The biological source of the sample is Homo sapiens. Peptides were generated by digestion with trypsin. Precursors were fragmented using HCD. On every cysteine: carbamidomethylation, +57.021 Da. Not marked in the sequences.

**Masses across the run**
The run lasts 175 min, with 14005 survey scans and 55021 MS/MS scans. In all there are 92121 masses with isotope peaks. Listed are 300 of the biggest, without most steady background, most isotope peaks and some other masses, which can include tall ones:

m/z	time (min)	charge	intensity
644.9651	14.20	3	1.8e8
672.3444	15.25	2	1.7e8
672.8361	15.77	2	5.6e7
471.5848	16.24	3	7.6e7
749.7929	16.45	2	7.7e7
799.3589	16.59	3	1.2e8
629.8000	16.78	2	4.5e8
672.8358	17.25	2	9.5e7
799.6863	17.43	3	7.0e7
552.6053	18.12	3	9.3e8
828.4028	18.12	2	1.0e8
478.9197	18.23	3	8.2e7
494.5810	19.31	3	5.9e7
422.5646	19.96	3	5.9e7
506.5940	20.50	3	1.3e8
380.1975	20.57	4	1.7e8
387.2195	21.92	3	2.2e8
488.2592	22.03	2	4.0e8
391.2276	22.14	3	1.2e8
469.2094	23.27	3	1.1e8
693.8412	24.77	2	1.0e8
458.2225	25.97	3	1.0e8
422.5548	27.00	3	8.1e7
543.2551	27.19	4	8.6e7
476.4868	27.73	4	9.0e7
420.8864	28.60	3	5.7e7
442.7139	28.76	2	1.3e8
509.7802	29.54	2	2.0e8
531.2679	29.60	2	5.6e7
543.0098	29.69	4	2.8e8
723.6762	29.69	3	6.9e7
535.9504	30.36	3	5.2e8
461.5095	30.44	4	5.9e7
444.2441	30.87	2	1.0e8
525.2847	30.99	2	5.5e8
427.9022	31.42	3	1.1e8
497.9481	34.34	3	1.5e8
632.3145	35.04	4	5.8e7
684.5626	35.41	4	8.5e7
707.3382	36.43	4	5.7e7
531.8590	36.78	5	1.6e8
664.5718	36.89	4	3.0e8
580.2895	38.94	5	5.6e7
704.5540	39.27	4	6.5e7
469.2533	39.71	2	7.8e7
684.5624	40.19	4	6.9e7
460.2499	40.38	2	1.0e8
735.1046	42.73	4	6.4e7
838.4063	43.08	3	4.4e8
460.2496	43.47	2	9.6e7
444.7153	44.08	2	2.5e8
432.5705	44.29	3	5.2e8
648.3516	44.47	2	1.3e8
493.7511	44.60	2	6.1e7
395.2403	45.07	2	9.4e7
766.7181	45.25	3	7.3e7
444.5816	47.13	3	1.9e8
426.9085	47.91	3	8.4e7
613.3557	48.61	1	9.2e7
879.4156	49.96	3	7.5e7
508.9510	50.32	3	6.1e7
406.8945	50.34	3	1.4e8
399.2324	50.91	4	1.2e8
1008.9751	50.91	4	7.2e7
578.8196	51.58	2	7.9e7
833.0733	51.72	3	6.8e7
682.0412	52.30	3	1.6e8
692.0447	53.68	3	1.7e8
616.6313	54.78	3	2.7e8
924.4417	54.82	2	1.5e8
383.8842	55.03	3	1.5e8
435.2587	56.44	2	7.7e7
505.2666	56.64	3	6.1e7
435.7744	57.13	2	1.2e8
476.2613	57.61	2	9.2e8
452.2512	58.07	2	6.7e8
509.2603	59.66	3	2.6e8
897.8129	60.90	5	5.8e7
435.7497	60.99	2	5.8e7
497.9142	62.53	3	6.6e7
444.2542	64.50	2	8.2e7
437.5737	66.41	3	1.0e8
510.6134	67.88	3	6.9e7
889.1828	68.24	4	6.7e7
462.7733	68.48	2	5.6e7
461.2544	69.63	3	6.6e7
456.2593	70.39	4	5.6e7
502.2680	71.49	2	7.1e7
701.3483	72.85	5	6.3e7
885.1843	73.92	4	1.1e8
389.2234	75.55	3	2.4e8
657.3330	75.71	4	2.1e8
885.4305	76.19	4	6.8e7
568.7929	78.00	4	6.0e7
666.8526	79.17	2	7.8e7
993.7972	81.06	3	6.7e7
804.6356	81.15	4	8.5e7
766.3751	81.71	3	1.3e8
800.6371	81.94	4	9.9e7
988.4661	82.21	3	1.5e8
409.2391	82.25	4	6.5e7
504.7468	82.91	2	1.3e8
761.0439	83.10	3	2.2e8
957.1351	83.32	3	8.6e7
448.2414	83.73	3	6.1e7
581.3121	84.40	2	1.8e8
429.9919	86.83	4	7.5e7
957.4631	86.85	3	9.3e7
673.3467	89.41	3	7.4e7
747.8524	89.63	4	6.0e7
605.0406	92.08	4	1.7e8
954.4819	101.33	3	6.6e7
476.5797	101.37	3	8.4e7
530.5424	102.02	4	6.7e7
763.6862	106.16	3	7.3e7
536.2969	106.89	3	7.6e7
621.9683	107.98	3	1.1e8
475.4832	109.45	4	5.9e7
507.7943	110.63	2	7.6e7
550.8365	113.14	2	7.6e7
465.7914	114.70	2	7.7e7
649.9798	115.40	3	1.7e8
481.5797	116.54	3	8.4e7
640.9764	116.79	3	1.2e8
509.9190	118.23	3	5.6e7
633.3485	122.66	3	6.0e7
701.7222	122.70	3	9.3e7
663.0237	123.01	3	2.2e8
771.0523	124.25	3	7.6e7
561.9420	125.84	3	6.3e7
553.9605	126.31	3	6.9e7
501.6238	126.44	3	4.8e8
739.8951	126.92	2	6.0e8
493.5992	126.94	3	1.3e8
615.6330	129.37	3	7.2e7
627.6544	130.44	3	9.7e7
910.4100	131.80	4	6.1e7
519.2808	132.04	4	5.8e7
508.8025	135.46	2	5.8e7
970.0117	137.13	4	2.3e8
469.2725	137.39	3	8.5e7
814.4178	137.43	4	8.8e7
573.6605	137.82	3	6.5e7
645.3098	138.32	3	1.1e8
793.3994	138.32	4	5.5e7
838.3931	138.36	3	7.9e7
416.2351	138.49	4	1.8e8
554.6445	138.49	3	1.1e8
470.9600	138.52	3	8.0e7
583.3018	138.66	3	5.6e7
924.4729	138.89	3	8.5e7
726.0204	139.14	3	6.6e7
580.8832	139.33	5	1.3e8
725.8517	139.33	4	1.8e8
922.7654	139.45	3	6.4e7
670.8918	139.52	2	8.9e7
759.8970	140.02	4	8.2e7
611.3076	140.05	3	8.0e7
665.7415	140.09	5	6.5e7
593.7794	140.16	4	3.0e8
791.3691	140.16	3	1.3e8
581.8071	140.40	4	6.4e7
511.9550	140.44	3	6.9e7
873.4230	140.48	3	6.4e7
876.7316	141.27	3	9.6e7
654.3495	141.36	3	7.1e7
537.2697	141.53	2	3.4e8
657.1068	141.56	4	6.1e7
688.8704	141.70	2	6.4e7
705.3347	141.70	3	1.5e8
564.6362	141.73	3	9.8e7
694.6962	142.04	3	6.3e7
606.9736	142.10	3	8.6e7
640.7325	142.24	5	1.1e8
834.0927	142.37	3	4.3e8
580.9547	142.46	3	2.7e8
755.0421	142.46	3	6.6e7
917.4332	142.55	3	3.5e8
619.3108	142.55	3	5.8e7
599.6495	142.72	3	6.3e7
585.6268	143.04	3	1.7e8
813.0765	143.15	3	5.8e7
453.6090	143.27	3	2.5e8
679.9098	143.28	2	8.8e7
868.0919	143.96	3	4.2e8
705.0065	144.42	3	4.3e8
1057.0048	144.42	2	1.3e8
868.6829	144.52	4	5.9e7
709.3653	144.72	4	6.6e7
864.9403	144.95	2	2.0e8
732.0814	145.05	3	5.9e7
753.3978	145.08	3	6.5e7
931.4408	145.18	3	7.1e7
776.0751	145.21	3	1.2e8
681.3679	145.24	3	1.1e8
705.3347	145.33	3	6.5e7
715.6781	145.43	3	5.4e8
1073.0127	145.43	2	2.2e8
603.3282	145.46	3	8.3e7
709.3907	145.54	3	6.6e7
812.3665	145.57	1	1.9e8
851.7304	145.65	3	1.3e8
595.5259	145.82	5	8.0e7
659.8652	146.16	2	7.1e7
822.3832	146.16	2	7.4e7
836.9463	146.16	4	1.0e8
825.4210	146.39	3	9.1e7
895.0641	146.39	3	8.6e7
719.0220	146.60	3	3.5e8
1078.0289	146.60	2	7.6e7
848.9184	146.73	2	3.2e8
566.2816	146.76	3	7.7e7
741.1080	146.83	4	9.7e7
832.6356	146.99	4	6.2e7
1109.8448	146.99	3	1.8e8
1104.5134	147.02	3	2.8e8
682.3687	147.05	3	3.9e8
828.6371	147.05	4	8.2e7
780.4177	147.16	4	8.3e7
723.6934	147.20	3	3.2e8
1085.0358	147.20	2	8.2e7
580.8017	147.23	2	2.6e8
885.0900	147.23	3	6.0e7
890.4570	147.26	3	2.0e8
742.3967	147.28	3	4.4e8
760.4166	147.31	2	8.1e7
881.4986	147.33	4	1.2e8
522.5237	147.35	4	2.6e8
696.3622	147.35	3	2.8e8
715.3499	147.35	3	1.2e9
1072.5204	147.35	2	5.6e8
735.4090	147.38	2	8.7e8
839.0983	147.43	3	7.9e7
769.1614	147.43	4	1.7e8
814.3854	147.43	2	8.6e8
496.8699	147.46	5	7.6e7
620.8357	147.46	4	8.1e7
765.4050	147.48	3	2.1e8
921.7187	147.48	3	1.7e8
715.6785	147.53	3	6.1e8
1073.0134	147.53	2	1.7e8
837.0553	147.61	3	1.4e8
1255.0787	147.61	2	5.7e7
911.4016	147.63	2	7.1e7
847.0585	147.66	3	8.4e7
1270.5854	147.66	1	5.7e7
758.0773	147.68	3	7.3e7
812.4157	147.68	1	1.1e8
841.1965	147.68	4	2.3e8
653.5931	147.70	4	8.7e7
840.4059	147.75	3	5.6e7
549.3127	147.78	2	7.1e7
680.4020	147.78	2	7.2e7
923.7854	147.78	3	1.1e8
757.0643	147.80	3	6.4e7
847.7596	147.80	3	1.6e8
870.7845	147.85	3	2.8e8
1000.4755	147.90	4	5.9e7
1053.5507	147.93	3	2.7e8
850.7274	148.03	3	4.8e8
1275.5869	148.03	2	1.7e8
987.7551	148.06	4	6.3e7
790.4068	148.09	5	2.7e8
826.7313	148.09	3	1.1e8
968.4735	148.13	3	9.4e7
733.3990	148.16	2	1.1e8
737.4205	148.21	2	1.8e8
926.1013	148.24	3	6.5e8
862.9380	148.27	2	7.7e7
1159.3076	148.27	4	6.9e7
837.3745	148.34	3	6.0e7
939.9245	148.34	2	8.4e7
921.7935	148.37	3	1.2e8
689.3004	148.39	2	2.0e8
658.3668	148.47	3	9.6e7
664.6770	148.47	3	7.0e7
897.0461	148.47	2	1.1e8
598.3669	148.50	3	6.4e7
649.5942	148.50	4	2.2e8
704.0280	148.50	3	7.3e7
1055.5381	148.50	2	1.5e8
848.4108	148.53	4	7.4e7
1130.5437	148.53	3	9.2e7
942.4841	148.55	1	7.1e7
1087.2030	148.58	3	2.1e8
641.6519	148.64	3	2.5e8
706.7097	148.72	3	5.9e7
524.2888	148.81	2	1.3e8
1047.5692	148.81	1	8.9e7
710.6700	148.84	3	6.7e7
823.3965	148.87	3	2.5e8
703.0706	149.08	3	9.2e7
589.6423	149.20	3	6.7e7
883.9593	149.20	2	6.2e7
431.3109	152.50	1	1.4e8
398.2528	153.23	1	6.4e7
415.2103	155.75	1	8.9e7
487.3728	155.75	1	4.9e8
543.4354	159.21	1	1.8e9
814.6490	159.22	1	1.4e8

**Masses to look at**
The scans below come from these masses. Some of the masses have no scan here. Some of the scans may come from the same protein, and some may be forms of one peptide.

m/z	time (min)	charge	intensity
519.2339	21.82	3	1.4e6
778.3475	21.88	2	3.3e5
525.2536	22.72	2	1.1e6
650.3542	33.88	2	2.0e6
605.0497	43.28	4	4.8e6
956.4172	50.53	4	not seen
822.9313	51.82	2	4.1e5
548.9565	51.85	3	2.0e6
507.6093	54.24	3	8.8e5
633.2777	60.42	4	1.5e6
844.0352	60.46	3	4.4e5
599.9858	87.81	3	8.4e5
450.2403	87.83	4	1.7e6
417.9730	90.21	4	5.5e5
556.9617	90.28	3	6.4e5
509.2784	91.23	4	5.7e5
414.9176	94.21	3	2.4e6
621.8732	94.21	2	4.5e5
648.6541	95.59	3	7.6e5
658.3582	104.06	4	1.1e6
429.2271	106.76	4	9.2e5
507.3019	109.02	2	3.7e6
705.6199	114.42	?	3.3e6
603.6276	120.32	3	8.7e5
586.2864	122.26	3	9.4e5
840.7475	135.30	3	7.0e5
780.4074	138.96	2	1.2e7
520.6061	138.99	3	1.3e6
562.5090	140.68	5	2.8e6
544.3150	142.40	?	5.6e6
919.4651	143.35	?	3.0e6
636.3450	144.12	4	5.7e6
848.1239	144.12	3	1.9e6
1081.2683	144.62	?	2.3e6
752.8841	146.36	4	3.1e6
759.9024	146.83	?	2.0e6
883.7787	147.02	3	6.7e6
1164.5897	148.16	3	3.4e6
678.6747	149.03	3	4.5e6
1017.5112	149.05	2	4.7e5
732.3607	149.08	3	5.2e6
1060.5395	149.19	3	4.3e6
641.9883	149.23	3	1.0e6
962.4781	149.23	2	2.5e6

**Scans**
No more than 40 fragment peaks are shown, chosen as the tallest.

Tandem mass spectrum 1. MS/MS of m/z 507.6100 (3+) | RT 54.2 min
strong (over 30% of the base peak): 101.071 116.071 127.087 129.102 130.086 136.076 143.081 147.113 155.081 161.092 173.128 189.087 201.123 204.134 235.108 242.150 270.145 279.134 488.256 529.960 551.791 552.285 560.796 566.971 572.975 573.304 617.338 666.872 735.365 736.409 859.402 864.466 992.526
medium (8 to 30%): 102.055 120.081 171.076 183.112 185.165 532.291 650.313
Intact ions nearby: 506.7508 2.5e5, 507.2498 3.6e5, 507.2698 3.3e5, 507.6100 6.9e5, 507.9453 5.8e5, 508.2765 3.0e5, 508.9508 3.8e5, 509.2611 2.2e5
Ion assignments: 617.338: y10^2+, 666.872: y11^2+, 552.285: y9-NH3^2+, 129.102: y1-H2O, 189.087: b2, 161.092: a2, 270.145: b3-H2O, 992.526: y8, 147.113: y1, 736.409: y6, 864.466: y7, 560.796: y9^2+, 488.256: y8-NH3^2+, 201.123: internal TV, 242.150: internal LQ, 173.128: internal TV-CO, 204.134: y2, 101.071: immonium Q, 136.076: immonium Y, 130.086: y1-NH3, 171.076: b2-H2O, 183.112: internal TV-H2O
Peptide candidates: {"STVLQQQYNRVGK": 0.99}

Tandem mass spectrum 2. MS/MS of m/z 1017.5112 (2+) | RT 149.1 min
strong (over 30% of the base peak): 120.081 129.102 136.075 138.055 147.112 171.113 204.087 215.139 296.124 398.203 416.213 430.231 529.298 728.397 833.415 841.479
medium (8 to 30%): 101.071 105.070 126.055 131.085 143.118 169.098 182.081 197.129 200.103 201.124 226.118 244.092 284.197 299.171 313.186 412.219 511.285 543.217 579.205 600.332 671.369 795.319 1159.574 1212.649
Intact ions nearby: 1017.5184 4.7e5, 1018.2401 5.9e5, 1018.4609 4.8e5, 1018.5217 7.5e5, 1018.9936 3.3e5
Ion assignments: 136.075: immonium Y, 841.479: b9, 296.124: y2, 416.213: b5, 398.203: b5-H2O, 529.298: b6, 171.113: b2, 728.397: b8, 795.319: y7, 284.197: internal LLG, 143.118: a2, 600.332: b7, 101.071: immonium Q, 313.186: internal IAQ, 299.171: internal VAQ, 182.081: y1, 579.205: y5-NH3, 511.285: b6-H2O
Peptide candidates: {"AVSSAIAQLLGEVAQGNENY": 0.90}

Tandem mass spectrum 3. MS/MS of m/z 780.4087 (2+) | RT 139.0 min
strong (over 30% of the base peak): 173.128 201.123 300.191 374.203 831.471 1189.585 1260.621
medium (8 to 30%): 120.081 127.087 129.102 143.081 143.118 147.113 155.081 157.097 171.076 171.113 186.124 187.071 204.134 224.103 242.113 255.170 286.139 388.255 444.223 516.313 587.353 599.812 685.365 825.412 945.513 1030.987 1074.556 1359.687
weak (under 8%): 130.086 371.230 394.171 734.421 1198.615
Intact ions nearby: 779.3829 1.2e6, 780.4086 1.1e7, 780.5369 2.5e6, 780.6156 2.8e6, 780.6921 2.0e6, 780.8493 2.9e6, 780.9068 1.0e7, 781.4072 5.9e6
Ion assignments: 201.123: b2, 831.471: y8, 173.128: a2, 1260.621: y12, 300.191: b3, 1189.585: y11, 945.513: y9, 129.102: y1-H2O, 388.255: y4, 1074.556: y10, 587.353: y6, 516.313: y5, 147.113: y1, 286.139: internal VAD, 1359.687: y13, 171.113: internal VA, 143.118: internal VA-CO, 187.071: internal AD, 120.081: immonium F, 444.223: internal PFAQ, 371.230: b4, 130.086: y1-NH3, 734.421: y7
Peptide candidates: {"SLVADENPFAQGALK": 0.99}

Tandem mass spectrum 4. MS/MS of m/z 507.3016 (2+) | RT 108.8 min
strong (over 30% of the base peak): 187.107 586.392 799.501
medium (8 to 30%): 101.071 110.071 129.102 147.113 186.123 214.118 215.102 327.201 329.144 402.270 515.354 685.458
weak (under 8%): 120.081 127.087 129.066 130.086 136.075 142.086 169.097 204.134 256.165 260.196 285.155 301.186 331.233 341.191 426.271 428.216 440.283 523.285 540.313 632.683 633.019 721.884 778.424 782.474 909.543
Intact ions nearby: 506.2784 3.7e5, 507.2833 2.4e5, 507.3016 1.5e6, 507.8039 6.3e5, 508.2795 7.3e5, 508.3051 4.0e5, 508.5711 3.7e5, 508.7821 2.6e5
Ion assignments: 187.107: a2, 586.392: y6, 799.501: y8, 215.102: b2, 329.144: b3, 186.123: internal VN-CO, 685.458: y7, 402.270: y4, 327.201: internal AIAA, 515.354: y5, 129.102: y1-H2O, 147.113: y1, 214.118: internal VN, 256.165: internal AIA, 331.233: y3, 260.196: y2, 285.155: internal NVA, 782.474: y8-NH3, 130.086: y1-NH3, 428.216: b4
Peptide candidates: {"DVNVAIAAIK": 0.99}

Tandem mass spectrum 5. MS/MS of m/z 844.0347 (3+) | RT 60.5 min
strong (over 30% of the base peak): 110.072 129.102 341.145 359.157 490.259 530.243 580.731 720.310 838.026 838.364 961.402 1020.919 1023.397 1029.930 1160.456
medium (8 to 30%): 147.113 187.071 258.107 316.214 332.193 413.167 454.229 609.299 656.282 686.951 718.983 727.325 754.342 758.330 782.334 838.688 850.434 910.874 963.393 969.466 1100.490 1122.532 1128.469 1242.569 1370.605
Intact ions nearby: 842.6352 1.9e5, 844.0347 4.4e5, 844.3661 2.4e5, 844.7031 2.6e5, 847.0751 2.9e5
Ion assignments: 1023.397: y10, 110.072: immonium H, 1029.930: y20^2+, 961.402: y19^2+, 580.731: y11^2+, 838.364: parent-NH3^3+, 129.102: y1-H2O, 490.259: y5, 359.157: b4, 341.145: b4-H2O, 1160.456: y11, 1020.919: b20^2+, 720.310: y7, 838.026: parent-H2O^3+, 187.071: b2, 147.113: y1, 454.229: b5-H2O, 969.466: b10, 609.299: b6, 332.193: y3, 258.107: b3, 910.874: y18^2+, 1128.469: b23^2+, 758.330: y22^3+, 963.393: b19^2+, 1100.490: b11, 1242.569: b13, 754.342: b15^2+
Peptide candidates: {"DAATLHTSTAMAAQHGMDDDGTGQK": 0.99}

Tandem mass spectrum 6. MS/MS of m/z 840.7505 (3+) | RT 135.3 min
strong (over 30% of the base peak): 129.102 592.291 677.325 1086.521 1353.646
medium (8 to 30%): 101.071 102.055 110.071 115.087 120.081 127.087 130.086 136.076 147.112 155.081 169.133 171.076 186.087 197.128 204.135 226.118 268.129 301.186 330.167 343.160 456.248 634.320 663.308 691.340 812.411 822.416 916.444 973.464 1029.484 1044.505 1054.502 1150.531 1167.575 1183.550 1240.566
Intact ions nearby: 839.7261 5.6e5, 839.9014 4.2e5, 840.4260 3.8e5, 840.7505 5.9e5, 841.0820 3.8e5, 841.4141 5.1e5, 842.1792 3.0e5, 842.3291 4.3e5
Ion assignments: 677.325: y14^2+, 592.291: y12^2+, 1353.646: y14, 1086.521: y11, 129.102: y1-H2O, 171.076: internal P[Oxidation]G, 204.135: y2, 691.340: y7, 634.320: y6, 343.160: b4, 147.112: y1, 102.055: immonium E, 226.118: internal PQ, 155.081: internal GP, 136.076: immonium Y, 973.464: y10, 1054.502: b12, 268.129: b3-H2O, 186.087: internal QG, 916.444: y9, 130.086: y1-NH3, 101.071: immonium Q, 127.087: internal GP-CO, 456.248: b5
Peptide candidates: {"GDIGIGIAGENGLP[Oxidation]GPP[Oxidation]GPQGPP[Oxidation]GYGK": 0.35}

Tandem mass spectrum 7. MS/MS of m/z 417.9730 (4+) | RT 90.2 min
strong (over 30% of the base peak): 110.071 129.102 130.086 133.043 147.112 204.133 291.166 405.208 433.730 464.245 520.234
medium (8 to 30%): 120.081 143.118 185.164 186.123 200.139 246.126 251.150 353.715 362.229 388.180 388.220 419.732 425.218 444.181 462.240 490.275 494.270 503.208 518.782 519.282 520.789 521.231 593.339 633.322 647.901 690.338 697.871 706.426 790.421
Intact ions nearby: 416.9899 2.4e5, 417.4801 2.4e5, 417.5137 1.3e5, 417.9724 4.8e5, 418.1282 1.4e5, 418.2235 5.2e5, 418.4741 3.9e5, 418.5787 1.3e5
Ion assignments: 520.234: y5, 433.730: b7^2+, 129.102: y1-H2O, 147.112: y1, 291.166: y3, 133.043: immonium C(cam), 405.208: y4, 110.071: immonium H, 204.133: y2, 130.086: y1-NH3, 633.322: y6, 593.339: b5, 494.270: b4, 706.426: b6, 353.715: b6^2+, 503.208: y5-NH3, 388.180: y4-NH3, 519.282: b9^2+ isotope, 186.123: y2-H2O, 690.338: y7, 518.782: b9^2+, 490.275: b8^2+, 425.218: b7-NH3^2+
Peptide candidates: {"KEVHVLCLGLDNSGK": 0.99}

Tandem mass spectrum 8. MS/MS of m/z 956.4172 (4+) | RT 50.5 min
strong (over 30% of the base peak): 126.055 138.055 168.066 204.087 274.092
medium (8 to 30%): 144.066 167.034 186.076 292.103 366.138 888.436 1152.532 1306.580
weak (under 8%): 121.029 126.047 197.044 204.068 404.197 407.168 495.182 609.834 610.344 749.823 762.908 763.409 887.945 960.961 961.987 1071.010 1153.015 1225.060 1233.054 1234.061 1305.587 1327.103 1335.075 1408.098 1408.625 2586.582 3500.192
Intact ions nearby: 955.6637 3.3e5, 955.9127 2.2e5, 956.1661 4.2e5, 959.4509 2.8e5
Ion assignments: none
Peptide candidates: unassigned

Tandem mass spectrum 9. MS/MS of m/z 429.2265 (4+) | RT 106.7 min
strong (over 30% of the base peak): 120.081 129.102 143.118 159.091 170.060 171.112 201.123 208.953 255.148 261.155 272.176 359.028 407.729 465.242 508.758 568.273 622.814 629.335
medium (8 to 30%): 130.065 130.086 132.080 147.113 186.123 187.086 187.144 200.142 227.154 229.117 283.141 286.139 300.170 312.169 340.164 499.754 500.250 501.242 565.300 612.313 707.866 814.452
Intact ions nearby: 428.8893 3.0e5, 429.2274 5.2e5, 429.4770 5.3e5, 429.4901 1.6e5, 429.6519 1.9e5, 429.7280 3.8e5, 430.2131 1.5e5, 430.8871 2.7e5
Ion assignments: 129.102: y1-H2O, 508.758: y9^2+, 629.335: y5, 143.118: internal IG-CO, 272.176: a2, 159.091: immonium W, 622.814: y11^2+, 407.729: y7^2+, 261.155: y2, 465.242: y8^2+, 201.123: internal LS, 171.112: internal IG, 565.300: y10^2+, 186.123: internal GK, 286.139: internal GLD, 707.866: y13^2+, 300.170: b2, 814.452: y7, 229.117: internal LD, 612.313: y5-NH3, 147.113: y1, 500.250: y9-NH3^2+, 130.086: y1-NH3, 499.754: y9-H2O^2+
Peptide candidates: {"WIGLDLSN[Deamidated]GKPRDNK": 0.99}

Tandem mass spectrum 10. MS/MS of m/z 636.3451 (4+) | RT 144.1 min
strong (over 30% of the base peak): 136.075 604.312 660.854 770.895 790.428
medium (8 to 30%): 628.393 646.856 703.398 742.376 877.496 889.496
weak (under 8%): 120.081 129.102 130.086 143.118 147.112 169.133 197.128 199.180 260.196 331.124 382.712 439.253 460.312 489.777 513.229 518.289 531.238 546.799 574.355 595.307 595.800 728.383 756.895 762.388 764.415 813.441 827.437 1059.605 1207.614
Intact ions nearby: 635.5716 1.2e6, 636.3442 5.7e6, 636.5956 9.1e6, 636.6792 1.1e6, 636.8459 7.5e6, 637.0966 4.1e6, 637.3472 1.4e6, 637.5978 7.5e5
Ion assignments: 604.312: b12^2+, 770.895: b15^2+, 790.428: y7, 660.854: b13^2+, 136.075: immonium Y, 889.496: y8, 703.398: y6, 877.496: b8, 574.355: y5, 827.437: b16^2+, 147.112: y1, 764.415: b7, 331.124: internal SEN, 489.777: b9^2+, 382.712: b7^2+, 1059.605: y10, 260.196: y2, 439.253: b8^2+, 546.799: b11^2+, 595.307: b12-H2O^2+, 130.086: y1-NH3, 129.102: y1-H2O, 595.800: b12-NH3^2+, 1207.614: b12, 460.312: y4, 762.388: b15-NH3^2+, 518.289: b10^2+
Peptide candidates: {"NLRVGSHITGGDIYGIVSENSLIK": 0.99}

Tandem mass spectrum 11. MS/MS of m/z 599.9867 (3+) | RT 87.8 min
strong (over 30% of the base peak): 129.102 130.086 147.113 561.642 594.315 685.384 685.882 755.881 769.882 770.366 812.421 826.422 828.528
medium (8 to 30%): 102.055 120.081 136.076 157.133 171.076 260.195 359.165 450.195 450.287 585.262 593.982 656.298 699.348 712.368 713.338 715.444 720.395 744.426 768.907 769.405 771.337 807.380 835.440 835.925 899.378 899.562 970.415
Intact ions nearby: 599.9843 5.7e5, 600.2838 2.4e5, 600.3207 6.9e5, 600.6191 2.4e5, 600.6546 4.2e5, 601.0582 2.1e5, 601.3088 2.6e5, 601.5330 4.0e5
Ion assignments: 129.102: y1-H2O, 561.642: y15^3+, 147.113: y1, 130.086: y1-NH3, 826.422: b15^2+, 769.882: b14^2+, 828.528: y7, 594.315: parent-NH3^3+, 720.395: y13^2+, 713.338: b13^2+, 102.055: immonium E, 899.378: b8, 656.298: b6, 715.444: y6, 450.195: b8^2+, 899.562: y8, 359.165: b3, 260.195: y2, 450.287: y8^2+, 593.982: parent-H2O^3+, 585.262: b5, 970.415: b9
Peptide candidates: {"N[Deamidated]SRPEANEALERGLLK": 0.95}

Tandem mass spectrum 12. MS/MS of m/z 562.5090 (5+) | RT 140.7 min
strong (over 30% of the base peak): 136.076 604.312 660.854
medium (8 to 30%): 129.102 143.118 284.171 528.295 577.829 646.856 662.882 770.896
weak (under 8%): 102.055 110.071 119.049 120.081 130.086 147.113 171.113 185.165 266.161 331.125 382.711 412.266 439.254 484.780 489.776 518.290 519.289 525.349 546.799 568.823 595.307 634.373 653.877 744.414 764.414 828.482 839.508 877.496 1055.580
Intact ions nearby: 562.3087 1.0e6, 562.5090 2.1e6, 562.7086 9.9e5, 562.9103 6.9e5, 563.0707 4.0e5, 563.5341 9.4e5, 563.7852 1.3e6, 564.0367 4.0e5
Ion assignments: 604.312: b12^2+, 136.076: immonium Y, 660.854: b13^2+, 577.829: y10^2+, 528.295: y9^2+, 662.882: y12^2+, 770.896: b15^2+, 143.118: internal GI-CO, 129.102: y1-H2O, 284.171: y2, 1055.580: y9, 382.711: b7^2+, 764.414: b7, 171.113: internal GI, 489.776: b9^2+, 110.071: immonium H, 744.414: y13^2+, 568.823: y10-H2O^2+, 331.125: internal SEN, 877.496: b8, 634.373: y11^2+, 412.266: y3, 519.289: y9-H2O^2+, 439.254: b8^2+, 147.113: y1, 266.161: y2-H2O, 839.508: y7, 546.799: b11^2+, 484.780: y8^2+, 595.307: b12-H2O^2+, 653.877: y12-H2O^2+, 525.349: y4, 130.086: y1-NH3, 102.055: immonium E, 518.290: b10^2+
Peptide candidates: {"NLRVGSHITGGDIYGIVSENSLIKHK with an M+1 precursor": 0.99}

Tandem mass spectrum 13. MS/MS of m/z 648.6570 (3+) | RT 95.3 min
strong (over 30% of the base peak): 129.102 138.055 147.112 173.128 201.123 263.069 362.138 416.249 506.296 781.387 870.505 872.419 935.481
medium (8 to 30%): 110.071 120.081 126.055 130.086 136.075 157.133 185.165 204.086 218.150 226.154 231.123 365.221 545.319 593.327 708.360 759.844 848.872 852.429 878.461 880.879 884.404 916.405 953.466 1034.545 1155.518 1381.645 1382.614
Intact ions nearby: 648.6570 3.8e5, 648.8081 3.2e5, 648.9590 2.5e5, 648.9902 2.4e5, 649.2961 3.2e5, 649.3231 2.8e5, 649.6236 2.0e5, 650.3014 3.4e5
Ion assignments: 173.128: a2, 129.102: y1-H2O, 781.387: y7, 201.123: b2, 147.112: y1, 872.419: y16^2+, 226.154: internal PK, 852.429: y8, 120.081: immonium F, 1381.645: y13, 759.844: y14^2+, 365.221: y3, 218.150: y2, 110.071: immonium H, 593.327: y5, 1155.518: y11, 130.086: y1-NH3, 545.319: b5-H2O, 953.466: y9
Peptide candidates: {"LSPKHPESN[Deamidated]TAGMDIFAK": 0.95}

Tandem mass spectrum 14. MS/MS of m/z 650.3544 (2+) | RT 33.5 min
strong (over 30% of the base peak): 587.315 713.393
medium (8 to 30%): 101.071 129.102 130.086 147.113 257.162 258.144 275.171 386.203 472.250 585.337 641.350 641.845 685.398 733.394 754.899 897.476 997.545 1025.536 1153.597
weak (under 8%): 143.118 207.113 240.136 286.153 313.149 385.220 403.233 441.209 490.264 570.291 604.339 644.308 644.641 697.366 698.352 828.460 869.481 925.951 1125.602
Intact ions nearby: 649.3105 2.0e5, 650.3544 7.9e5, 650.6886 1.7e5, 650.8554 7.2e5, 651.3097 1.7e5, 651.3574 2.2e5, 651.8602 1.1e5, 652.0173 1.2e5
Ion assignments: 713.393: b6, 587.315: y5, 1025.536: b9, 585.337: b5, 641.845: parent-NH3^2+, 129.102: y1-H2O, 147.113: y1, 258.144: y2-NH3, 897.476: b8, 641.350: parent-H2O^2+, 101.071: immonium Q, 1153.597: b10, 685.398: a6, 997.545: y9-NH3, 130.086: y1-NH3, 472.250: b4, 257.162: y2-H2O, 386.203: y3-NH3, 275.171: y2, 313.149: internal QPS, 441.209: internal QPSQ, 698.352: y6-NH3, 570.291: y5-NH3, 385.220: y3-H2O, 1125.602: a10, 869.481: a8, 403.233: y3, 490.264: y4, 286.153: b2, 697.366: y6-H2O, 828.460: y7
Peptide candidates: {"[Acetyl]-SRSVLQPSQQK": 0.99}

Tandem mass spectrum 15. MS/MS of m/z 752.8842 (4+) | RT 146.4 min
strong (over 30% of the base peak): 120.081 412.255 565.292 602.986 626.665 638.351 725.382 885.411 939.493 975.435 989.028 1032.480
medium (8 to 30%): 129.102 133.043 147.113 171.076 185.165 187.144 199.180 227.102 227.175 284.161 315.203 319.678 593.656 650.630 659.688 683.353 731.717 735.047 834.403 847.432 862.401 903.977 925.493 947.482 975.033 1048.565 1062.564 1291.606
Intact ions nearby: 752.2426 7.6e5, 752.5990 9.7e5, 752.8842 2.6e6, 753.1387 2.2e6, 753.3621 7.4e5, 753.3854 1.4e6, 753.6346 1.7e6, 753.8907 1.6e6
Ion assignments: 626.665: b17^3+, 939.493: b17^2+, 412.255: y4, 989.028: b18^2+, 120.081: immonium F, 602.986: b16^3+, 725.382: y7, 885.411: y8, 638.351: y6, 1032.480: y9, 565.292: b15^3+, 659.688: b18^3+, 1062.564: b19^2+, 847.432: b15^2+, 903.977: b16^2+, 227.102: internal PE, 129.102: y1-H2O, 147.113: y1, 319.678: y6^2+, 133.043: immonium C(cam), 315.203: y3
Peptide candidates: {"GTRALEATTEHIRQELAVFCSPEPPAK": 0.90}

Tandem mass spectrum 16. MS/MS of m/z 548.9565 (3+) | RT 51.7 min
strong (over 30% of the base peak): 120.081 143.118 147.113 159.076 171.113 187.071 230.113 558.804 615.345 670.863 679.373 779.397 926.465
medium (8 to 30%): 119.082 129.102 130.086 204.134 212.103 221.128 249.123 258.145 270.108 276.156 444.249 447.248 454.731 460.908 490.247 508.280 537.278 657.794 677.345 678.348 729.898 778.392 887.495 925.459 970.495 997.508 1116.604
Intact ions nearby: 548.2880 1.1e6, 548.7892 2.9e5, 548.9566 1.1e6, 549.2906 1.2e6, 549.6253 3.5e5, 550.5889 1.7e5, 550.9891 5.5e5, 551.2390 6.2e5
Ion assignments: 615.345: y11^2+, 558.804: y10^2+, 159.076: a2, 187.071: b2, 670.863: y12-NH3^2+, 679.373: y12^2+, 230.113: internal TQ, 147.113: y1, 129.102: y1-H2O, 729.898: y13^2+, 130.086: y1-NH3, 258.145: y2-H2O, 508.280: y9^2+, 212.103: internal TQ-H2O, 887.495: y8, 276.156: y2, 444.249: y8^2+, 1116.604: y10, 270.108: b3-H2O
Peptide candidates: {"DATQITQGPRSTIEK": 0.99}

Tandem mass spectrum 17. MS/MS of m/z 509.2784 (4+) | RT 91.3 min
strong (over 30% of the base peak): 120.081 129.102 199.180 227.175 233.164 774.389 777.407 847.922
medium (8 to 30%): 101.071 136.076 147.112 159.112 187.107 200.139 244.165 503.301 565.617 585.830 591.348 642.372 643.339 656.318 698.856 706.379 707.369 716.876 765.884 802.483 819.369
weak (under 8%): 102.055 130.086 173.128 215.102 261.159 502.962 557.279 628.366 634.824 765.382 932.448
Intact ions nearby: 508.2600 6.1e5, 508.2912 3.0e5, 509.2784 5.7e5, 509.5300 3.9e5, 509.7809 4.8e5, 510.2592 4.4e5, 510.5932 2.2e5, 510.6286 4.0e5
Ion assignments: 199.180: a2, 777.407: y7, 847.922: y15^2+, 120.081: immonium F, 774.389: y14^2+, 227.175: b2, 129.102: y1-H2O, 233.164: internal IF-CO, 187.107: internal SV, 716.876: y13^2+, 147.112: y1, 591.348: y5, 765.884: y14-H2O^2+ isotope, 159.112: internal SV-CO, 565.617: y15^3+, 101.071: immonium Q, 765.382: y14-H2O^2+, 130.086: y1-NH3, 261.159: internal IF
Peptide candidates: {"LIIFDARQNSVADTNKTK": 0.90}

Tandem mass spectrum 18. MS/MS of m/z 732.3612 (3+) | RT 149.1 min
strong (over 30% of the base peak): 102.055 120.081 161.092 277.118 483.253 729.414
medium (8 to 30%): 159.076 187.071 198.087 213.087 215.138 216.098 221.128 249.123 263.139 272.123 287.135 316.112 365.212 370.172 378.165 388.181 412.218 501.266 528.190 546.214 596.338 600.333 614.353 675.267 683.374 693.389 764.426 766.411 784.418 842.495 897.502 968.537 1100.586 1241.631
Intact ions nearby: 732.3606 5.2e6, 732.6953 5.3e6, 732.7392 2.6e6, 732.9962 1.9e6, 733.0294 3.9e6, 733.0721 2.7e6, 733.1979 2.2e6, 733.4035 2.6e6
Ion assignments: 120.081: immonium F, 161.092: y2, 102.055: immonium E, 483.253: b6-H2O, 277.118: internal FE, 249.123: internal TF, 596.338: b7-H2O, 614.353: b7, 370.172: b5-H2O, 501.266: b6, 159.076: b2, 187.071: internal EG, 784.418: b9-H2O, 897.502: b10-H2O, 216.098: b3, 378.165: internal ETF, 215.138: internal TI, 272.123: y3-H2O, 221.128: internal TF-CO, 198.087: b3-H2O, 287.135: b4, 316.112: internal EGE, 1100.586: b12, 968.537: b11-H2O, 683.374: b8-H2O, 388.181: b5
Peptide candidates: {"ASGATILSTLANLEGEETFEAA": 0.90}

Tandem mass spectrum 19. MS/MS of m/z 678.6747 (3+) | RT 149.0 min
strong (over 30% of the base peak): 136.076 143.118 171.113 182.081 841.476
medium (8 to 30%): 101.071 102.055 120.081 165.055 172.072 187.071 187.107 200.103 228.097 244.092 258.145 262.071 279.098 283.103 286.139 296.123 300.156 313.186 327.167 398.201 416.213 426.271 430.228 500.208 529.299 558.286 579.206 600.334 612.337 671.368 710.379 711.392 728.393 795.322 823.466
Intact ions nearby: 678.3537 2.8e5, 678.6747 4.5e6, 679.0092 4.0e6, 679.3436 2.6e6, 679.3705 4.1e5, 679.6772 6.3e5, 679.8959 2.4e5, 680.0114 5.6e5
The same neutral mass as scan 2, in a different charge state and at about the same time. Recurring here: scan 2's b5, b6, b7, b8, b9, y1, y2 and y7.
Ion assignments: 143.118: a2, 136.076: immonium Y, 171.113: b2, 182.081: y1, 841.476: b9, 200.103: internal AQ, 728.393: b8, 296.123: y2, 313.186: internal IAQ, 529.299: b6, 398.201: b5-H2O, 187.071: internal GE, 102.055: immonium E, 244.092: internal NE, 416.213: b5, 286.139: internal GEV, 258.145: b3, 279.098: y2-NH3, 600.334: b7, 823.466: b9-H2O, 101.071: immonium Q, 710.379: b8-H2O, 795.322: y7, 172.072: internal GN, 579.206: y5-NH3, 426.271: internal IAQL, 300.156: internal LGE, 187.107: internal VS, 327.167: b4-H2O
Peptide candidates: {"AVSSAIAQLLGEVAQGNENY": 0.99}

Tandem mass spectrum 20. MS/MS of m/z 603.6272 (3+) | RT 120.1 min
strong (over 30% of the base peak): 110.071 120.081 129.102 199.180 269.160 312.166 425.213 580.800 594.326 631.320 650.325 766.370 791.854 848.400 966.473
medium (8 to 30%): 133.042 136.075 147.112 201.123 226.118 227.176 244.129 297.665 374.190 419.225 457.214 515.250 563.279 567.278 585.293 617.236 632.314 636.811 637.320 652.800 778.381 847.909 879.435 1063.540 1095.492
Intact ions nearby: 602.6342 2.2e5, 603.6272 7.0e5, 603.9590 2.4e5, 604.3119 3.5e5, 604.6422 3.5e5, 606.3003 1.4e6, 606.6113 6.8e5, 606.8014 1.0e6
Ion assignments: 199.180: a2, 110.071: immonium H, 312.166: y3, 120.081: immonium F, 631.320: y6, 848.400: y15^2+, 966.473: y9, 791.854: y14^2+, 136.075: immonium Y, 227.176: b2, 879.435: y8, 778.381: y7, 457.214: b8-NH3^2+, 244.129: internal DK
Peptide candidates: {"ILDEDKESTFGYVHGV": 0.99}

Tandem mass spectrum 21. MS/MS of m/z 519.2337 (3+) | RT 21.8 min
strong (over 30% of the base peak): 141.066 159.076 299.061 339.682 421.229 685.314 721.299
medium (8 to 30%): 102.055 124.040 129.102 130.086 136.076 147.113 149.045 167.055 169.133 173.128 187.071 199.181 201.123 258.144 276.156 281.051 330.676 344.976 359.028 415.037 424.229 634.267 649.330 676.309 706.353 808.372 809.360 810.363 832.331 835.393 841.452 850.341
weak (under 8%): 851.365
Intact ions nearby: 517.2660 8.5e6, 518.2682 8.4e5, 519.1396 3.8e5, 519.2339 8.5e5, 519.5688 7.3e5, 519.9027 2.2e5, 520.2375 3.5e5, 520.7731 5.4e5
Ion assignments: 685.314: y11^2+, 159.076: a2, 721.299: y6, 102.055: immonium E, 187.071: b2, 129.102: y1-H2O, 676.309: y11-H2O^2+, 706.353: b6, 136.076: immonium Y, 147.113: y1, 850.341: y7, 276.156: y2, 258.144: y2-H2O, 835.393: b7, 634.267: y5, 130.086: y1-NH3, 201.123: internal SL, 832.331: y7-H2O, 173.128: internal SL-CO
Peptide candidates: {"GEYRSLESDNEEK": 0.99}

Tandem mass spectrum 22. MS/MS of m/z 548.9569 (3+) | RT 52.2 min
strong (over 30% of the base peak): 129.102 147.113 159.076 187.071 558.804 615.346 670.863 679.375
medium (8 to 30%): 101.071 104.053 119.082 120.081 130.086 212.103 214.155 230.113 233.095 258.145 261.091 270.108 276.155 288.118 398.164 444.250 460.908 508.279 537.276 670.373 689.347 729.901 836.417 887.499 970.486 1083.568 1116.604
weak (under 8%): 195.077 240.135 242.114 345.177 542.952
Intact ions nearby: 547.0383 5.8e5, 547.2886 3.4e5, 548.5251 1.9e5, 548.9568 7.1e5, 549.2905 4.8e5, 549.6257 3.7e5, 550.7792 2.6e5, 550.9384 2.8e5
Same precursor as scan 16. Shared peaks include scan 16's y8, y8^2+, y9^2+, y10, y10^2+, y11^2+, y12^2+ and y13^2+.
Ion assignments: 615.346: y11^2+, 558.804: y10^2+, 159.076: a2, 187.071: b2, 670.863: y12-NH3^2+, 147.113: y1, 679.375: y12^2+, 129.102: y1-H2O, 230.113: internal TQ, 729.901: y13^2+, 130.086: y1-NH3, 270.108: b3-H2O, 258.145: y2-H2O, 508.279: y9^2+, 212.103: internal TQ-H2O, 276.155: y2, 887.499: y8, 1116.604: y10, 101.071: immonium Q, 288.118: b3, 398.164: b4-H2O, 670.373: y12-H2O^2+, 444.250: y8^2+, 542.952: parent-H2O^3+
Peptide candidates: {"DATQITQGPRSTIEK": 0.99}

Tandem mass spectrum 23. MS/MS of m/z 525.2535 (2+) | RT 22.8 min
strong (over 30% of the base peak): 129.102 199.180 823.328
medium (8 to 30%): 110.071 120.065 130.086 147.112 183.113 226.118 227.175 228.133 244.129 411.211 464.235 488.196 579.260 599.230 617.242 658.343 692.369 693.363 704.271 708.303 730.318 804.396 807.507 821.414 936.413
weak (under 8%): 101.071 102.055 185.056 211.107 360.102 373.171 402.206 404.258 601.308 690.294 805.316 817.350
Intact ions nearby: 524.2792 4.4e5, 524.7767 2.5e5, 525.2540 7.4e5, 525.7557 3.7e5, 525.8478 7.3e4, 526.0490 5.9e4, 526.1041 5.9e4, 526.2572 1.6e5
Ion assignments: 199.180: a2, 823.328: y7, 227.175: b2, 936.413: y8, 244.129: internal DK, 579.260: y5, 708.303: y6, 488.196: internal DEDK, 464.235: y4, 120.065: y1, 102.055: y1-H2O, 805.316: y7-H2O, 373.171: internal EDK, 360.102: internal DED, 690.294: y6-H2O
Peptide candidates: {"ILDEDKEST": 0.99}

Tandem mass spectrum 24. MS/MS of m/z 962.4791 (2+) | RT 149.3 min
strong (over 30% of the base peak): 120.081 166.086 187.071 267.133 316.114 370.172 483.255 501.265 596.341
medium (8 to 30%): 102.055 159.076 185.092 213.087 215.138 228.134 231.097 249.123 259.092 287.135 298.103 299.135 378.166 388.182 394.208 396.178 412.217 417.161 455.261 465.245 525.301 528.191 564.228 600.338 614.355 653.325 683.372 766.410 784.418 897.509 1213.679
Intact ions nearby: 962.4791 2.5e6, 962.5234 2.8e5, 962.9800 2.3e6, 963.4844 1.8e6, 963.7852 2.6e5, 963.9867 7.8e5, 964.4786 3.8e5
Against scan 18, the neutral mass is about 271.12 Da lighter. The peaks in common include scan 18's b2, b4, b5, b6 and b7.
Ion assignments: 267.133: y2, 166.086: y1, 483.255: b6-H2O, 187.071: internal EG, 501.265: b6, 370.172: b5-H2O, 120.081: immonium F, 596.341: b7-H2O, 316.114: internal EGE, 417.161: internal GEET, 614.355: b7, 231.097: internal ET, 388.182: b5, 213.087: internal ET-H2O, 784.418: b9-H2O, 564.228: y5-H2O, 897.509: b10-H2O, 102.055: immonium E, 1213.679: b13, 298.103: internal EGE-H2O, 378.166: y3-H2O, 287.135: b4, 228.134: internal NL, 249.123: y2-H2O, 683.372: b8-H2O, 159.076: b2, 259.092: internal EE, 215.138: internal TI, 396.178: y3
Peptide candidates: {"ASGATILSTLANLEGEETF": 0.99}

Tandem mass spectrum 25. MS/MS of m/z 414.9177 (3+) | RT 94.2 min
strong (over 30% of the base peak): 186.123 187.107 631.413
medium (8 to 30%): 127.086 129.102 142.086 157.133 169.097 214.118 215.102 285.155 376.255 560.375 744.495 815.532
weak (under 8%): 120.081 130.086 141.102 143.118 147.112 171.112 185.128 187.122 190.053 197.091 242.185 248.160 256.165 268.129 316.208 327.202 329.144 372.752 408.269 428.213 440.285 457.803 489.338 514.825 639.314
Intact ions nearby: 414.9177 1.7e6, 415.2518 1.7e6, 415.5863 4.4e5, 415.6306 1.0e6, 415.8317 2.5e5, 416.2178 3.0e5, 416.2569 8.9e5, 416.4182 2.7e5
Against scan 4, this peptide measures about 229.14 Da heavier. Recurring here: scan 4's b2, b3, b4 and y1. Shifted by that mass: that scan's y2 to 489.338 (y4 here), y3 to 560.375 (y5 here), y4 to 631.413 (y6 here), y5 to 744.495 (y7 here), y6 to 815.532 (y8 here).
Ion assignments: 187.107: a2, 186.123: internal VN-CO, 631.413: y6, 815.532: y8, 214.118: internal VN, 215.102: b2, 129.102: y1-H2O, 157.133: internal AI-CO, 285.155: internal NVA, 560.375: y5, 744.495: y7, 376.255: y3, 185.128: internal AI, 327.202: internal AIAA, 329.144: b3, 489.338: y4, 256.165: internal AIA, 248.160: y2, 147.112: y1, 316.208: y6^2+, 408.269: y8^2+, 242.185: internal IK, 514.825: y10^2+, 372.752: y7^2+, 171.112: internal VA, 197.091: b2-H2O, 130.086: y1-NH3, 457.803: y9^2+, 143.118: internal VA-CO, 428.213: b4
Peptide candidates: {"DVNVAIAAIKTK": 0.99}

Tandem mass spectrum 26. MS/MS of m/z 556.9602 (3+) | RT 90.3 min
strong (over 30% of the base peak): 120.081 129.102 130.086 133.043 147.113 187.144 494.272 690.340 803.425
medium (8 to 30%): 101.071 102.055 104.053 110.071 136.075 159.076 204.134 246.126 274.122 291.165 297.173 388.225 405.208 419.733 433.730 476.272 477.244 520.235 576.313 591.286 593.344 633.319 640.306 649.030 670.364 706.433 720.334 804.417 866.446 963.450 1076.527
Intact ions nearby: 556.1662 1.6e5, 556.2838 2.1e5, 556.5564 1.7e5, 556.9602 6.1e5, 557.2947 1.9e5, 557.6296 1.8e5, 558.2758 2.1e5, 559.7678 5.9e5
Same neutral mass as scan 7, in a different charge state and at about the same time. Recurring here: that scan's b7^2+, y1, y2, y3, y4, y5, y6 and y7.
Ion assignments: 690.340: y7, 129.102: y1-H2O, 494.272: b4, 133.043: immonium C(cam), 803.425: y8, 147.113: y1, 130.086: y1-NH3, 520.235: y5, 963.450: y9, 593.344: b5, 433.730: b7^2+, 405.208: y4, 110.071: immonium H, 866.446: b7, 633.319: y6, 297.173: b5^2+, 477.244: b4-NH3, 102.055: immonium E, 246.126: internal LC-CO, 1076.527: y10, 291.165: y3, 274.122: internal LC, 204.134: y2, 576.313: b5-NH3
Peptide candidates: {"KEVHVLCLGLDNSGK": 0.99}

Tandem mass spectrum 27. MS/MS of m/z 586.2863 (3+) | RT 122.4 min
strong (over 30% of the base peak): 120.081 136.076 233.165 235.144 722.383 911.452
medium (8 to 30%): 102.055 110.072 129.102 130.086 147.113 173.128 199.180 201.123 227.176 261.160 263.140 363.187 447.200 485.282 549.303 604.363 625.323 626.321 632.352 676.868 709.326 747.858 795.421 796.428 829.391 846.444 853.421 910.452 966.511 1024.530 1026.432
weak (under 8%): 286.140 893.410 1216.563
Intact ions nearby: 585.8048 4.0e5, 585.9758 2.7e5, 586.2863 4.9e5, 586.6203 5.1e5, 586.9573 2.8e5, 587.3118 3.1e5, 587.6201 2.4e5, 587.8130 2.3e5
Ion assignments: 136.076: immonium Y, 722.383: y6, 235.144: a2, 853.421: y7, 747.858: y12^2+, 110.072: immonium H, 829.391: y13^2+, 966.511: y8, 625.323: y5, 263.140: b2, 1216.563: b10-NH3
Peptide candidates: {"VYNYNHLMPTRYSV": 0.90}

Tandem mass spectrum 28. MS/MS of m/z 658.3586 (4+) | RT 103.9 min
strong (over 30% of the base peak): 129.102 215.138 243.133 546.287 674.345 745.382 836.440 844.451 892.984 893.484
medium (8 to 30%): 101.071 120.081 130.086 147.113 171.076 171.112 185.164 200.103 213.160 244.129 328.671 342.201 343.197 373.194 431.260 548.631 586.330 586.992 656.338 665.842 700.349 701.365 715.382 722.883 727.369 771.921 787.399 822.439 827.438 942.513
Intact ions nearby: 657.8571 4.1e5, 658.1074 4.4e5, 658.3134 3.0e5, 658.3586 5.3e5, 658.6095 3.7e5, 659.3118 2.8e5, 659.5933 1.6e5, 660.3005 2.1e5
Ion assignments: none
Peptide candidates: no confident match

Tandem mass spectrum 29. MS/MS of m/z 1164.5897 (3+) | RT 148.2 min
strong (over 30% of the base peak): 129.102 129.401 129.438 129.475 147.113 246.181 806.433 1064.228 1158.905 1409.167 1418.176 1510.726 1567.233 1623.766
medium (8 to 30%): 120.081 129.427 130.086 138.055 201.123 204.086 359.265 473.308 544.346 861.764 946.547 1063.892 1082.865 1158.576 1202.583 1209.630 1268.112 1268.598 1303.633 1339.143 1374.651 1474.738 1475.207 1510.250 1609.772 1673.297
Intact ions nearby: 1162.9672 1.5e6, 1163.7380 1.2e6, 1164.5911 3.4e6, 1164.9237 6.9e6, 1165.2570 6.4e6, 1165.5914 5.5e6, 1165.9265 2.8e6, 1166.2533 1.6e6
Ion assignments: 246.181: y2, 1064.228: y31^3+ isotope, 147.113: y1, 1567.233: b30^2+, 1158.905: parent-NH3^3+, 1418.176: b27^2+, 1409.167: b27-H2O^2+, 129.102: y1-H2O, 1510.250: b29^2+, 130.086: y1-NH3, 1374.651: b26^2+, 1303.633: b24^2+, 1063.892: y31^3+, 1202.583: b22^2+, 1339.143: b25^2+, 1474.738: b28^2+, 544.346: y5, 1268.112: b23^2+, 359.265: y3, 473.308: y4, 201.123: internal LS, 1158.576: parent-H2O^3+, 120.081: immonium F
Peptide candidates: {"[Acetyl]-MEGPLSVFGDRSTGETIRSQNVMAAASIANIVK": 0.90}

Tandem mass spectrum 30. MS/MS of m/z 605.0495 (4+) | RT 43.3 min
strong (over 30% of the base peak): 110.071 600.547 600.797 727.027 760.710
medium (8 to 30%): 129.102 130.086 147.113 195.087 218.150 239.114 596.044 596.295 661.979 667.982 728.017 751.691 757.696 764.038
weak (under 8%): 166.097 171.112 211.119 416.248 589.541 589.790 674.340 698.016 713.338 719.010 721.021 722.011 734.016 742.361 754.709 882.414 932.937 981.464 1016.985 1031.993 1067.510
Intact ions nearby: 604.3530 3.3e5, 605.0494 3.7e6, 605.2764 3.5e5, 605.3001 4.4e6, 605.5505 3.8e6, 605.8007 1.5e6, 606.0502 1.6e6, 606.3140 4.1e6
Ion assignments: 600.797: parent-NH3^4+, 600.547: parent-H2O^4+, 110.071: immonium H, 727.027: y20^3+, 760.710: y21^3+, 239.114: b2, 129.102: y1-H2O, 147.113: y1, 218.150: y2, 667.982: b18^3+, 130.086: y1-NH3, 757.696: b21^3+, 734.016: b20^3+, 211.119: a2, 698.016: y19^3+, 674.340: y18^3+, 416.248: y4
Peptide candidates: {"HTSALCNSCRLASARTTNPTAK": 0.90}

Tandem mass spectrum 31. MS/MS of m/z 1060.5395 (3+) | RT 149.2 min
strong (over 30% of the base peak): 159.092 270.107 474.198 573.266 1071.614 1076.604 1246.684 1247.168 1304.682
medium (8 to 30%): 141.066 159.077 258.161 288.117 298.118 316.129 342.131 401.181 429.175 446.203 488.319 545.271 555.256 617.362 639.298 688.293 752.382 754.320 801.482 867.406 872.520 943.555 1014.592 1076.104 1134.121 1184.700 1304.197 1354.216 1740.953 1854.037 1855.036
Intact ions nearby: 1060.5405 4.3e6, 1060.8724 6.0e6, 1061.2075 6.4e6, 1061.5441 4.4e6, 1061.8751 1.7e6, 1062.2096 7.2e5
Ion assignments: 1071.614: y12, 1076.604: y22^2+ isotope, 159.092: immonium W, 474.198: b4, 270.107: b3-H2O, 573.266: b5, 288.117: b3, 446.203: a4, 1076.104: y22^2+, 1184.700: y13, 943.555: y10, 316.129: internal EW, 342.131: internal DPE, 545.271: a5, 688.293: b6, 555.256: b5-H2O, 872.520: y9, 1740.953: y18, 141.066: b2-H2O, 401.181: internal WVD, 1855.036: y19 isotope, 639.298: internal PEDPTV, 801.482: y8, 159.077: b2, 617.362: y6, 298.118: internal EW-H2O, 488.319: y5, 1014.592: y11, 1854.037: y19
Peptide candidates: {"GTEWVDPEDPTVIAENELLGAAAAIEAAAKK": 0.99}

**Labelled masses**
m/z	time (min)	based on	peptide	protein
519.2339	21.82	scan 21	GEYRSLESDNEEK	L1CAM
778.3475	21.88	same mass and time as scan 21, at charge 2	GEYRSLESDNEEK	L1CAM
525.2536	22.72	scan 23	ILDEDKEST	ATP6V1A
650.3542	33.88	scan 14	[Acetyl]-SRSVLQPSQQK	NCKAP1
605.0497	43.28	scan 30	HTSALCNSCRLASARTTNPTAK	TLN1
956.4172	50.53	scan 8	unassigned	-
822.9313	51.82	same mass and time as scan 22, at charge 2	DATQITQGPRSTIEK	L1CAM
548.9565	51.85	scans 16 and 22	DATQITQGPRSTIEK	L1CAM
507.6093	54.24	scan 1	STVLQQQYNRVGK	TLN1
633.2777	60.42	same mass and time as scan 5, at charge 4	DAATLHTSTAMAAQHGMDDDGTGQK	GSN
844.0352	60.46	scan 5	DAATLHTSTAMAAQHGMDDDGTGQK	GSN
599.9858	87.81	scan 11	N[Deamidated]SRPEANEALERGLLK	CLIC4
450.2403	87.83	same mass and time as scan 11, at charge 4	N[Deamidated]SRPEANEALERGLLK	CLIC4
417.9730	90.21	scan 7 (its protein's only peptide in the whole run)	KEVHVLCLGLDNSGK	ARL6 (rests on one peptide)
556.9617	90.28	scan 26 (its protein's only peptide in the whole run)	KEVHVLCLGLDNSGK	ARL6 (rests on one peptide)
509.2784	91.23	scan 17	LIIFDARQNSVADTNKTK	MTMR1
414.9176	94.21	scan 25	DVNVAIAAIKTK	TUBA8
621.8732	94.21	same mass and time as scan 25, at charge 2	DVNVAIAAIKTK	TUBA8
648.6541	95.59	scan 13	LSPKHPESN[Deamidated]TAGMDIFAK	CLIC4
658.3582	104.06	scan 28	unassigned	-
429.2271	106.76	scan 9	WIGLDLSN[Deamidated]GKPRDNK	TCP1
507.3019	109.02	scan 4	DVNVAIAAIK	TUBA8
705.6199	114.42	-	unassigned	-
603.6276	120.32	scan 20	ILDEDKESTFGYVHGV	ATP6V1A
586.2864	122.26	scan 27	VYNYNHLMPTRYSV	RPL27
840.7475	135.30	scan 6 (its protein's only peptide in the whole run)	GDIGIGIAGENGLP[Oxidation]GPP[Oxidation]GPQGPP[Oxidation]GYGK (only a guess)	COL16A1, if the peptide is right (rests on one peptide)
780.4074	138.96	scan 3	SLVADENPFAQGALK	GSN
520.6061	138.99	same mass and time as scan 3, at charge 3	SLVADENPFAQGALK	GSN
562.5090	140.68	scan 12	NLRVGSHITGGDIYGIVSENSLIKHK with an M+1 precursor	ATP6V1A
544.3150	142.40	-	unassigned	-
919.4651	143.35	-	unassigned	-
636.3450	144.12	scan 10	NLRVGSHITGGDIYGIVSENSLIK	ATP6V1A
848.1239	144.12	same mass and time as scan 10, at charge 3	NLRVGSHITGGDIYGIVSENSLIK	ATP6V1A
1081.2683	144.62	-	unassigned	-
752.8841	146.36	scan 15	GTRALEATTEHIRQELAVFCSPEPPAK	TLN1
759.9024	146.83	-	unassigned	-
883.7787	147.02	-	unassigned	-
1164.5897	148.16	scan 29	[Acetyl]-MEGPLSVFGDRSTGETIRSQNVMAAASIANIVK	TCP1
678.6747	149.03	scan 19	AVSSAIAQLLGEVAQGNENY	TLN1
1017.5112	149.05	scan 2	AVSSAIAQLLGEVAQGNENY	TLN1
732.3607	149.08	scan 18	ASGATILSTLANLEGEETFEAA	TCP1
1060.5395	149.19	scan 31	GTEWVDPEDPTVIAENELLGAAAAIEAAAKK	TLN1
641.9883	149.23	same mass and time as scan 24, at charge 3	ASGATILSTLANLEGEETF	TCP1
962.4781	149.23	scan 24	ASGATILSTLANLEGEETF	TCP1

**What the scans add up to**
- Scans 1, 2, 15, 19, 30 and 31: 5 peptides of Talin-1 (TLN1, Q9Y490). These scans cover residues 429-441, 1097-1116, 1501-1522, 2142-2168 and 2292-2322 of its 2541 residues.
- Scans 3 and 5: 2 peptides of Gelsolin (GSN, P06396). These scans cover residues 313-327 and 423-447 of its 782 residues.
- Scans 4 and 25: 2 peptides of Tubulin alpha-8 chain (TUBA8, Q9NY65). These scans cover residues 327-338 of its 449 residues.
- Scans 9, 18, 24 and 29: 4 peptides of T-complex protein 1 subunit alpha (TCP1, P17987). These scans cover residues 1-33, 322-343 and 485-499 of its 556 residues.
- Scans 10, 12, 20 and 23: 4 peptides of V-type proton ATPase catalytic subunit A (ATP6V1A, P38606). These scans cover residues 9-24 and 140-165 of its 617 residues.
- Scans 11 and 13: 2 peptides of Chloride intracellular channel protein 4 (CLIC4, Q9Y696). These scans cover residues 107-124 and 131-146 of its 253 residues.
- Scans 16, 21 and 22: 2 peptides of Neural cell adhesion molecule L1 (L1CAM, P32004). These scans cover residues 516-530 and 1174-1186 of its 1257 residues.